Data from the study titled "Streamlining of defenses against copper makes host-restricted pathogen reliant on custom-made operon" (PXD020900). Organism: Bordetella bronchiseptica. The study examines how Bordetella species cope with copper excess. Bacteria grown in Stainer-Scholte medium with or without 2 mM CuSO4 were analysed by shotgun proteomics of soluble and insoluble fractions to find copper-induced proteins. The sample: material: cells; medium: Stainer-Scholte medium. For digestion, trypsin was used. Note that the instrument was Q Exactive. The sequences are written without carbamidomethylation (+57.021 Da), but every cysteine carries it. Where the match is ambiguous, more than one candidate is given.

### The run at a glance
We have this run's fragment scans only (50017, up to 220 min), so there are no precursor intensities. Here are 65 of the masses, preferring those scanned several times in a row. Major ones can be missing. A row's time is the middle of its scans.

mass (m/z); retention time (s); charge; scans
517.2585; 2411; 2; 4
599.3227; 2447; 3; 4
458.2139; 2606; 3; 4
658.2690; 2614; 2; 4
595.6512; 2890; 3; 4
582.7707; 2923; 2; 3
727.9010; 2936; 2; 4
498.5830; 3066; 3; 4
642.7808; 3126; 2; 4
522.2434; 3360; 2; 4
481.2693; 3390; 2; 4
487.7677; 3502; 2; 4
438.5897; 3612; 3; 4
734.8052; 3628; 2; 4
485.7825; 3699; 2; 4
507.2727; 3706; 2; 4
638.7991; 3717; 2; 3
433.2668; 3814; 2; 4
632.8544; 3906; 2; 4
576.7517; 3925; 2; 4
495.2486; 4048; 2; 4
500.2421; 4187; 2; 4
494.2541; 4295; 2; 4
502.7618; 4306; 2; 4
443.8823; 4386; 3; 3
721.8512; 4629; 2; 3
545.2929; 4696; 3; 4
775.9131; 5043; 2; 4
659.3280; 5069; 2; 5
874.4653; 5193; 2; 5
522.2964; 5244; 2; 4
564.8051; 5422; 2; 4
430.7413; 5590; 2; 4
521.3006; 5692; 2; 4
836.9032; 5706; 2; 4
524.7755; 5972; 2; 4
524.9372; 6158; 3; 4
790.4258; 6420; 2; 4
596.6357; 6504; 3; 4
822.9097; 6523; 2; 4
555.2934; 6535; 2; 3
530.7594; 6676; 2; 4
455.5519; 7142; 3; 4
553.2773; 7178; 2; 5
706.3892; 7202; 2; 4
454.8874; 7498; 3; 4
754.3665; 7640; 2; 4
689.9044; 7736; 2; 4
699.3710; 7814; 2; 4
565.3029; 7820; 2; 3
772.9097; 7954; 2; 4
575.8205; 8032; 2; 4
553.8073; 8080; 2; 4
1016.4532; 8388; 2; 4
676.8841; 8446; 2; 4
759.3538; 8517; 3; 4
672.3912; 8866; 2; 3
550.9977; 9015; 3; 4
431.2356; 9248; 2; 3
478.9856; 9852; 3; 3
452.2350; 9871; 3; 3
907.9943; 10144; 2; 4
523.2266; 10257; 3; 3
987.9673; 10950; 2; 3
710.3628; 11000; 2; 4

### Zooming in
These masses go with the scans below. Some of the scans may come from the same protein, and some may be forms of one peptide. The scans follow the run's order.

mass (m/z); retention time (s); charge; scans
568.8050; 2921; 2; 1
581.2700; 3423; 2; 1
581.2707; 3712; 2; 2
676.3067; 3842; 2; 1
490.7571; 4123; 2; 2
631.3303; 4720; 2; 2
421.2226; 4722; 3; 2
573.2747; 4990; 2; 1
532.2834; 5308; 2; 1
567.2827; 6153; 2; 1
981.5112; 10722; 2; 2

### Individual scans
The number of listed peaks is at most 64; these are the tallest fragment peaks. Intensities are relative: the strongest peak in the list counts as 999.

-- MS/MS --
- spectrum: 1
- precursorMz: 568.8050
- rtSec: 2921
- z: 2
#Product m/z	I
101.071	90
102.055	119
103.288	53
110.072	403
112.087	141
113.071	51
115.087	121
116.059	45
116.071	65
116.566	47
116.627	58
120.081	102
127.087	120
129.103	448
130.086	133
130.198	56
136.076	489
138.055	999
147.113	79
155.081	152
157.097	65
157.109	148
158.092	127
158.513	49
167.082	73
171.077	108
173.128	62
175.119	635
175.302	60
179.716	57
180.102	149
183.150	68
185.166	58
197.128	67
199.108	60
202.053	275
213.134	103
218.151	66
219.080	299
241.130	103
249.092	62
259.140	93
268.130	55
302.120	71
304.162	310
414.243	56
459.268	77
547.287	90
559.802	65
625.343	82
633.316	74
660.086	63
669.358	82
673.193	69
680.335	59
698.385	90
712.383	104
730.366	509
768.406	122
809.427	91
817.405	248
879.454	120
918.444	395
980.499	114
Peak identities: {"175.119": "y1 +R", "879.454": "y7", "980.499": "y8 +T", "698.385": "b6", "157.109": "y1-H2O", "158.092": "y1-NH3", "259.140": "y2-NH3", "241.130": "b2-NH3", "559.802": "prec-H2O²⁺", "102.055": "immonium E", "112.087": "immonium R-NH3", "136.076": "immonium Y"}
Interpretation: RTPITEYTR, probable, 85%

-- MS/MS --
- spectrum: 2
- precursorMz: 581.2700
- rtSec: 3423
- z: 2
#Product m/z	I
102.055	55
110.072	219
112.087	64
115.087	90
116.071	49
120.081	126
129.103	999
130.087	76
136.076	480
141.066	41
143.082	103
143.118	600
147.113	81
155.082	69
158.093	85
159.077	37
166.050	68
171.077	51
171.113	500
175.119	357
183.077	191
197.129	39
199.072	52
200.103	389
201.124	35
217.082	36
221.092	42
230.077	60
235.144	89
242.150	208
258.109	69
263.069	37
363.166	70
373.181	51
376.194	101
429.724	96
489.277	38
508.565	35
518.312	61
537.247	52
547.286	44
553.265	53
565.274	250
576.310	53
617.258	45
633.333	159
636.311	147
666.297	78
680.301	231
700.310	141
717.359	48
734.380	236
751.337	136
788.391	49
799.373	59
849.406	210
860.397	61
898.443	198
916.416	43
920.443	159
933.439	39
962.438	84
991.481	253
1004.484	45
Peak identities: {"175.119": "y1 +R", "537.247": "y4 +TM(ox)N", "700.310": "y5 +Y", "799.373": "y6 +V", "962.438": "y7 +Y", "200.103": "b2 +AQ", "363.166": "b3 +Y", "158.093": "y1-NH3", "636.311": "y5-CH4SO", "898.443": "y7-CH4SO", "183.077": "b2-NH3", "112.087": "immonium R-NH3", "136.076": "immonium Y"}
Interpretation: AQYVYTM(ox)NR, confident, 99%
Probable co-eluting peptide: AVAADTGSIGGSR/2 at m/z 581.30, with b2 171.113, b3 242.150, y4 376.194, y5 489.277, y6 576.310, y7 633.333, y8 734.380, y9 849.406, y10 920.443, y11 991.481

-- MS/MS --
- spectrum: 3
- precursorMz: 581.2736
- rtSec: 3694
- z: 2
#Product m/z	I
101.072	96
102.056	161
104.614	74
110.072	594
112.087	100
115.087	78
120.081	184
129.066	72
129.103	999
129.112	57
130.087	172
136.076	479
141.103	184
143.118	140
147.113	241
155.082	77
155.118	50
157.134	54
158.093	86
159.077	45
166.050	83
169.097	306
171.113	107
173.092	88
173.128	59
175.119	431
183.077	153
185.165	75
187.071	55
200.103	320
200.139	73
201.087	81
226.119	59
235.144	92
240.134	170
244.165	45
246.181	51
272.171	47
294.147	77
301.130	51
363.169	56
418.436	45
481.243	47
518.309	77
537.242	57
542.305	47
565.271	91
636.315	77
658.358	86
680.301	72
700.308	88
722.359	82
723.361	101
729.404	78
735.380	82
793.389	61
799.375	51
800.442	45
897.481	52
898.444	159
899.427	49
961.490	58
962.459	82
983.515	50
Same precursor as scan 2, but 5 min later. Recurring here: scan 2's b2, b3, y1, y4, y5, y6 and y7.
Peak identities: {"175.119": "y1 +R", "537.242": "y4 +TM(ox)N", "700.308": "y5 +Y", "799.375": "y6 +V", "962.459": "y7 +Y", "200.103": "b2 +AQ", "363.169": "b3 +Y", "158.093": "y1-NH3", "636.315": "y5-CH4SO", "735.380": "y6-CH4SO", "898.444": "y7-CH4SO", "183.077": "b2-NH3", "101.072": "immonium Q", "112.087": "immonium R-NH3", "129.112": "immonium R", "136.076": "immonium Y"}
Interpretation: AQYVYTM(ox)NR, confident, 99%

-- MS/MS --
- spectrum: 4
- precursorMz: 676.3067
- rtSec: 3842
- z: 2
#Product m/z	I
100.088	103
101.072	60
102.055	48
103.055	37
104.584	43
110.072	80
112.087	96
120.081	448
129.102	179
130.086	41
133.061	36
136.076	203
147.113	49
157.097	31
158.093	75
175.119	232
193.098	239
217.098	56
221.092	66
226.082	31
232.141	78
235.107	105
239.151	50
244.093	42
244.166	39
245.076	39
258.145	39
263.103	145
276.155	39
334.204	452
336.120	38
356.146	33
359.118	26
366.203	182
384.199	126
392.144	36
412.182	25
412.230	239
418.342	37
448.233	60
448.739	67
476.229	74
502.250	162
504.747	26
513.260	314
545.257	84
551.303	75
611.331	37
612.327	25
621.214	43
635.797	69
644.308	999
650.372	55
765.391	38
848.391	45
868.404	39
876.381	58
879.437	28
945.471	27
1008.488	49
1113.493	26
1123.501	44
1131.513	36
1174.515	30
Peak identities: {"175.119": "y1 +R", "232.141": "y2 +G", "476.229": "y4 +PM(ox)", "366.203": "y6²⁺ +VR", "545.257": "y9²⁺ +END", "263.103": "b2 +FD", "392.144": "b3 +E", "621.214": "b5 +ND", "876.381": "b7 +VR", "158.093": "y1-NH3", "412.230": "y4-CH4SO", "334.204": "y6-CH4SO²⁺", "513.260": "y9-CH4SO²⁺", "1113.493": "b10-CH4SO", "235.107": "a2", "848.391": "a7", "644.308": "prec-CH4SO²⁺", "359.118": "internal DEN", "102.055": "immonium E", "112.087": "immonium R-NH3", "120.081": "immonium F"}
Interpretation: FDENDVRPM(ox)GR, confident, 99%

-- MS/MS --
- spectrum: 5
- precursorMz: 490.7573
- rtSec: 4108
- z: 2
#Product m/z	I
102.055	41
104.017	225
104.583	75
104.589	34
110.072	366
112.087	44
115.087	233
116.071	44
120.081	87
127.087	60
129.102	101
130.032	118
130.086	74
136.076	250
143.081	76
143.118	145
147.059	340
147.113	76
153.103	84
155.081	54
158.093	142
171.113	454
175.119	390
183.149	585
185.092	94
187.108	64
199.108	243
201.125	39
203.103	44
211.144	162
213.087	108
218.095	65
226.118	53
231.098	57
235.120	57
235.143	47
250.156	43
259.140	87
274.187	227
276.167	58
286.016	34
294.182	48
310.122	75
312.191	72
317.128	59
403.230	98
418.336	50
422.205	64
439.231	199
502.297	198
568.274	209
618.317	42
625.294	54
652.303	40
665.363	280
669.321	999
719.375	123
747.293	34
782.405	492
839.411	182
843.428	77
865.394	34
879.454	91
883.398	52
Peak identities: {"175.119": "y1 +R", "276.167": "y2 +T", "439.231": "y3 +Y", "568.274": "y4 +E", "669.321": "y5 +T", "782.405": "y6 +I", "879.454": "y7 +P", "199.108": "b2 +TP", "312.191": "b3 +I", "158.093": "y1-NH3", "259.140": "y2-NH3", "422.205": "y3-NH3", "294.182": "b3-H2O", "171.113": "a2", "183.149": "internal PI-CO", "203.103": "internal TE-CO", "211.144": "internal PI", "213.087": "internal TE-H2O", "231.098": "internal TE", "102.055": "immonium E", "112.087": "immonium R-NH3", "136.076": "immonium Y"}
Interpretation: TPITEYTR, confident, 99%

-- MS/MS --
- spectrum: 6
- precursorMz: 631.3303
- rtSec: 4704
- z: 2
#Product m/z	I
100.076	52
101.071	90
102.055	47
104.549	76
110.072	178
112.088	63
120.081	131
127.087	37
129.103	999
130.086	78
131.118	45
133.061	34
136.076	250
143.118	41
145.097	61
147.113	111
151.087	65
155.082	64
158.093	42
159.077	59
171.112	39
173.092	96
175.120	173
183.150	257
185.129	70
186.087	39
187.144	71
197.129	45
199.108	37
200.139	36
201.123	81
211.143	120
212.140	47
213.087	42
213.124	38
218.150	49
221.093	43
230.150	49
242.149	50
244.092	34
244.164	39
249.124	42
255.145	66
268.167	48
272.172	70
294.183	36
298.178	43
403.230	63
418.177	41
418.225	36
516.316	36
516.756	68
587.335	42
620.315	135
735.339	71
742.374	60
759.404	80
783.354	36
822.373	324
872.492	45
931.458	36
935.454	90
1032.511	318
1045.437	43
Peak identities: {"175.120": "y1 +R", "272.172": "y2 +P", "620.315": "y5 +FSN", "735.339": "y6 +D", "822.373": "y7 +S", "935.454": "y8 +L", "1032.511": "y9 +P", "516.756": "y9²⁺", "230.150": "b2 +KT", "158.093": "y1-NH3", "255.145": "y2-NH3", "212.140": "b2-H2O", "213.124": "b2-NH3", "298.178": "internal PLS", "112.088": "immonium R-NH3", "120.081": "immonium F"}
Interpretation: KTPLSDFSNPR, confident, 99%

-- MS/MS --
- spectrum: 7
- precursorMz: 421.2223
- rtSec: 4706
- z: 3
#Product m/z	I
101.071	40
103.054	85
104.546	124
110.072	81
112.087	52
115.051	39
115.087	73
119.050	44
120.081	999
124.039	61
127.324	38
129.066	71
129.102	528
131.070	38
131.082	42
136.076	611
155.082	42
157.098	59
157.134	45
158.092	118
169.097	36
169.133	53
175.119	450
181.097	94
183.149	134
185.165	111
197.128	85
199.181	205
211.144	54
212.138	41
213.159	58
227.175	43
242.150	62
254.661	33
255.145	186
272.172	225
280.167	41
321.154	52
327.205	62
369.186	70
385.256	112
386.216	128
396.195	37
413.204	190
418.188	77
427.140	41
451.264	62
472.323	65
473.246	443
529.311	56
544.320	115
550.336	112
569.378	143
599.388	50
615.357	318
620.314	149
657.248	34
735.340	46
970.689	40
The same neutral mass as scan 6, in a different charge state and at about the same time. Recurring here: scan 6's y1, y2, y5 and y6.
Peak identities: {"175.119": "y1 +R", "272.172": "y2 +P", "386.216": "y3 +N", "473.246": "y4 +S", "620.314": "y5 +F", "735.340": "y6 +D", "327.205": "b3 +KTP", "158.092": "y1-NH3", "255.145": "y2-NH3", "369.186": "y3-NH3", "212.138": "b2-H2O", "413.204": "internal PLSD", "112.087": "immonium R-NH3", "120.081": "immonium F"}
Interpretation: KTPLSDFSNPR, confident, 99%

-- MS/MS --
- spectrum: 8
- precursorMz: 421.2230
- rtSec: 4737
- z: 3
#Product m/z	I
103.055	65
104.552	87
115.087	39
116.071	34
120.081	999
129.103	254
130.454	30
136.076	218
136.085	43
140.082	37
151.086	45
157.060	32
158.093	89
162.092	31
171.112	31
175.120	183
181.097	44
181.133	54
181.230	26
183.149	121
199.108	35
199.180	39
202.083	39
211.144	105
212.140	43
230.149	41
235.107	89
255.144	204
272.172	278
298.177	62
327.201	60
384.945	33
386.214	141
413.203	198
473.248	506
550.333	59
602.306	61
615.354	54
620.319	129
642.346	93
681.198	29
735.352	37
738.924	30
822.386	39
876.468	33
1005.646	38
Same neutral mass as scan 6, in a different charge state. Shared peaks include scan 6's b2, y1, y2, y5, y6 and y7.
Peak identities: {"175.120": "y1 +R", "272.172": "y2 +P", "386.214": "y3 +N", "473.248": "y4 +S", "620.319": "y5 +F", "735.352": "y6 +D", "822.386": "y7 +S", "230.149": "b2 +KT", "327.201": "b3 +P", "642.346": "b6 +LSD", "158.093": "y1-NH3", "255.144": "y2-NH3", "602.306": "y5-H2O", "212.140": "b2-H2O", "171.112": "internal TP-CO", "181.097": "internal TP-H2O", "183.149": "internal PL-CO", "199.108": "internal TP", "202.083": "internal SN", "211.144": "internal PL", "235.107": "internal FS", "298.177": "internal PLS", "413.203": "internal PLSD", "120.081": "immonium F"}
Interpretation: KTPLSDFSNPR, confident, 99%

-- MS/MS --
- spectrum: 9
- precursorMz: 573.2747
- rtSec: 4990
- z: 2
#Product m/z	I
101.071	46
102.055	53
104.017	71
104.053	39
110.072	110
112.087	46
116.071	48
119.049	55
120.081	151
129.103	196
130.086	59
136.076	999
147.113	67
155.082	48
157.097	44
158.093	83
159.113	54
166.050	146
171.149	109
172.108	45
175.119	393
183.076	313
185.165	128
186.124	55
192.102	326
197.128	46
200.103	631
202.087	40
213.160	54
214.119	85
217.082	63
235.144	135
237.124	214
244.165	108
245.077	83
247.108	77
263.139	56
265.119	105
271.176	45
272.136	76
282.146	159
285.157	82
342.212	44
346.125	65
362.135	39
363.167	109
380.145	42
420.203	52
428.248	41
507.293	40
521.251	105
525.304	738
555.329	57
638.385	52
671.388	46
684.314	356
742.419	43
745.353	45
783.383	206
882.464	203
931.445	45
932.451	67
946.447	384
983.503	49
Compared with scan 2, this peptide measures about 15.99 Da lighter. The peaks in common include that scan's b2, b3 and y1. Moved by the same mass: that scan's y4 to 521.251, y5 to 684.314, y6 to 783.383, y7 to 946.447.
Peak identities: {"175.119": "y1 +R", "420.203": "y3 +MN", "521.251": "y4 +T", "684.314": "y5 +Y", "783.383": "y6 +V", "946.447": "y7 +Y", "200.103": "b2 +AQ", "363.167": "b3 +Y", "158.093": "y1-NH3", "272.136": "y2-NH3", "183.076": "b2-NH3", "172.108": "a2", "235.144": "internal YV-CO", "237.124": "internal YT-CO", "247.108": "internal YT-H2O", "263.139": "internal YV", "265.119": "internal YT", "101.071": "immonium Q", "104.053": "immonium M", "112.087": "immonium R-NH3", "136.076": "immonium Y"}
Interpretation: AQYVYTMNR, confident, 99%

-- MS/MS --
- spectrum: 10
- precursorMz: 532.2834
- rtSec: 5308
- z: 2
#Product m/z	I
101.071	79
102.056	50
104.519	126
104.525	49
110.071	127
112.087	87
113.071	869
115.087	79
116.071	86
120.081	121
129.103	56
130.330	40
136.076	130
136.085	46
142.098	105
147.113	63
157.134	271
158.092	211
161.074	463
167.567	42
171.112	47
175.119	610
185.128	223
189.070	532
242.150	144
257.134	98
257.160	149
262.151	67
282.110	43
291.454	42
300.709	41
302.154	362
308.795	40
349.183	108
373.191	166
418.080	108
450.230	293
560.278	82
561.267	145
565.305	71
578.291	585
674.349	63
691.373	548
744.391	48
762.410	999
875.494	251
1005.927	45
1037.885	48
Peak identities: {"175.119": "y1 +R", "262.151": "y2 +S", "349.183": "y3 +S", "450.230": "y4 +T", "578.291": "y5 +Q", "691.373": "y6 +I", "762.410": "y7 +A", "875.494": "y8 +I", "189.070": "b2 +GM", "302.154": "b3 +I", "373.191": "b4 +A", "158.092": "y1-NH3", "560.278": "y5-H2O", "561.267": "y5-NH3", "674.349": "y6-NH3", "744.391": "y7-H2O", "161.074": "a2", "157.134": "internal IA-CO", "185.128": "internal IA", "242.150": "internal IQ", "101.071": "immonium Q", "112.087": "immonium R-NH3"}
Interpretation: GMIAIQTSSR, confident, 99%

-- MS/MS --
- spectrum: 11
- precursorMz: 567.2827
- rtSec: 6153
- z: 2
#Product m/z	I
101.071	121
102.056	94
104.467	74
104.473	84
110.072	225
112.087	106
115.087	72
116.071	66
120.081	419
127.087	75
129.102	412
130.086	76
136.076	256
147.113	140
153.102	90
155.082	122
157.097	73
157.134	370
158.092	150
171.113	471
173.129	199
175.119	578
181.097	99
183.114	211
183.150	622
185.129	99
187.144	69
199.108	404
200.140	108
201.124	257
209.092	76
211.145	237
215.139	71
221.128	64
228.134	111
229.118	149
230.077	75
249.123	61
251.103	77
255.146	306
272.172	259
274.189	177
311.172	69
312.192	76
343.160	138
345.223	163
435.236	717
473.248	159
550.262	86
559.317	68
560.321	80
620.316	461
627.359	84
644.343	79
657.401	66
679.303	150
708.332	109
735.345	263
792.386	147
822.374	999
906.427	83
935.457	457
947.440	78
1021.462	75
Relative to scan 7, the neutral mass is about 128.09 Da lighter. The peaks in common include scan 7's y1, y2, y4, y5 and y6. Shifted by that mass: that scan's b3 to 199.108 (b2 here).
Peak identities: {"175.119": "y1 +R", "272.172": "y2 +P", "473.248": "y4 +SN", "620.316": "y5 +F", "735.345": "y6 +D", "822.374": "y7 +S", "935.457": "y8 +L", "199.108": "b2 +TP", "312.192": "b3 +L", "158.092": "y1-NH3", "255.146": "y2-NH3", "181.097": "b2-H2O", "171.113": "a2", "173.129": "internal LS-CO", "183.114": "internal LS-H2O", "183.150": "internal PL-CO", "201.124": "internal LS", "211.145": "internal PL", "112.087": "immonium R-NH3", "120.081": "immonium F"}
Interpretation: TPLSDFSNPR, confident, 99%
Probable co-eluting peptide: LDNLEDPYR/2 at m/z 567.77, with b2 229.118, b3 343.160, y3 435.236, y4 550.262, y5 679.303, y6 792.386, y8 1021.462

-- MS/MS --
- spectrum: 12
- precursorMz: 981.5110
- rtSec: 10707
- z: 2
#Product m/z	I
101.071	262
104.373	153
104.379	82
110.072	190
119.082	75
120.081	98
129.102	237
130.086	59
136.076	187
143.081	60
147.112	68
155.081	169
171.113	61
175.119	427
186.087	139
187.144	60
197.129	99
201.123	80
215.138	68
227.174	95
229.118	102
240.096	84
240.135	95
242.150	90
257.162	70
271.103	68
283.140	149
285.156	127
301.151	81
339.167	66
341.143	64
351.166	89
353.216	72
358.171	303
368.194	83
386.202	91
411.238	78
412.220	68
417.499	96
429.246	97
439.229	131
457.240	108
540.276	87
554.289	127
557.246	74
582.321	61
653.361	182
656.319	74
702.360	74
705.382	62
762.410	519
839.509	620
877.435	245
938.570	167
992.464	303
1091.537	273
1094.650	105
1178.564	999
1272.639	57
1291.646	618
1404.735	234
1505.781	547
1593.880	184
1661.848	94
Peak identities: {"175.119": "y1 +R", "705.382": "y7", "762.410": "y8 +G", "877.435": "y9 +D", "992.464": "y10 +D", "1091.537": "y11 +V", "1178.564": "y12 +S", "1291.646": "y13 +I", "1404.735": "y14 +L", "1505.781": "y15 +T", "1661.848": "y17 +GV", "301.151": "b3 +ATQ", "358.171": "b4 +G", "457.240": "b5 +V", "257.162": "y2-NH3", "155.081": "b2-H2O", "283.140": "b3-H2O", "341.143": "b4-NH3", "439.229": "b5-H2O", "540.276": "b6-H2O", "653.361": "b7-H2O", "429.246": "a5", "186.087": "internal QG", "187.144": "internal TL-CO", "197.129": "internal TL-H2O", "201.123": "internal VT", "215.138": "internal TL", "227.174": "internal LI", "285.156": "internal QGV", "386.202": "internal TQGV", "101.071": "immonium Q"}
Interpretation: ATQGVTLISVDDGSSLSGVR, confident, 99%

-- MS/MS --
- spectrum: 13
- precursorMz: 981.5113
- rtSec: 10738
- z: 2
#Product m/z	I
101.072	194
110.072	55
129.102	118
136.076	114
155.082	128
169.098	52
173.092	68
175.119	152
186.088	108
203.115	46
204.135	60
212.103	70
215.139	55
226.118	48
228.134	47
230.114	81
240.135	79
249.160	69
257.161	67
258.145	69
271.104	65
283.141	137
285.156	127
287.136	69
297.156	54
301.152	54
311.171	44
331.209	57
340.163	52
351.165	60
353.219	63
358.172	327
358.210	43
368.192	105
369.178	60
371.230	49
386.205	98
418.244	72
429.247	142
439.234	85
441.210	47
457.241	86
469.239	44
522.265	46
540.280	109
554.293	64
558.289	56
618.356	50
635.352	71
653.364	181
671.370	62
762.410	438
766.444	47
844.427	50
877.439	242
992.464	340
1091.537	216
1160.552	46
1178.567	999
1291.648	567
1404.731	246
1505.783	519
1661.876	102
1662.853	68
Same precursor as scan 12. Shared peaks include that scan's y9, y10, y11, y12, y13, y14, y15 and y17.
Peak identities: {"175.119": "y1 +R", "331.209": "y3 +GV", "418.244": "y4 +S", "618.356": "y6 +SL", "762.410": "y8 +GS", "877.439": "y9 +D", "992.464": "y10 +D", "1091.537": "y11 +V", "1178.567": "y12 +S", "1291.648": "y13 +I", "1404.731": "y14 +L", "1505.783": "y15 +T", "1661.876": "y17 +GV", "173.092": "b2 +AT", "301.152": "b3 +Q", "358.172": "b4 +G", "457.241": "b5 +V", "558.289": "b6 +T", "671.370": "b7 +L", "257.161": "y2-NH3", "1160.552": "y12-H2O", "155.082": "b2-H2O", "283.141": "b3-H2O", "340.163": "b4-H2O", "439.234": "b5-H2O", "540.280": "b6-H2O", "653.364": "b7-H2O", "766.444": "b8-H2O", "429.247": "a5", "186.088": "internal QG", "212.103": "internal TQ-H2O", "215.139": "internal TL", "230.114": "internal TQ", "240.135": "internal GVT-H2O", "258.145": "internal GVT", "285.156": "internal QGV", "287.136": "internal TQG", "371.230": "internal GVTL", "386.205": "internal TQGV", "101.072": "immonium Q"}
Interpretation: ATQGVTLISVDDGSSLSGVR, confident, 99%

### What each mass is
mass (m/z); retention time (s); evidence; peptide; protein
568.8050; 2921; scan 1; RTPITEYTR; gyrA
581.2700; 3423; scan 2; AQYVYTM(ox)NR; ettA
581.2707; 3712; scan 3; AQYVYTM(ox)NR; ettA
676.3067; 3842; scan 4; FDENDVRPM(ox)GR; gyrA
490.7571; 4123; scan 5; TPITEYTR; gyrA
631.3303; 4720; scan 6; KTPLSDFSNPR; gyrA
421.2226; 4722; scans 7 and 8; KTPLSDFSNPR; gyrA
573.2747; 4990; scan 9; AQYVYTMNR; ettA
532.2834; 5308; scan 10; GMIAIQTSSR; gyrA
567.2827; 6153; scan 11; TPLSDFSNPR; gyrA
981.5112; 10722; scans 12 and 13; ATQGVTLISVDDGSSLSGVR; gyrA

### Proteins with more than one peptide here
- Scans 1, 4, 5, 6, 7, 8, 10, 11, 12 and 13: 7 peptides of DNA gyrase subunit A (gyrA, A0ABR4RD27). These scans cover residues 668-678, 717-727, 767-775, 782-791 and 830-849 of its 897 residues.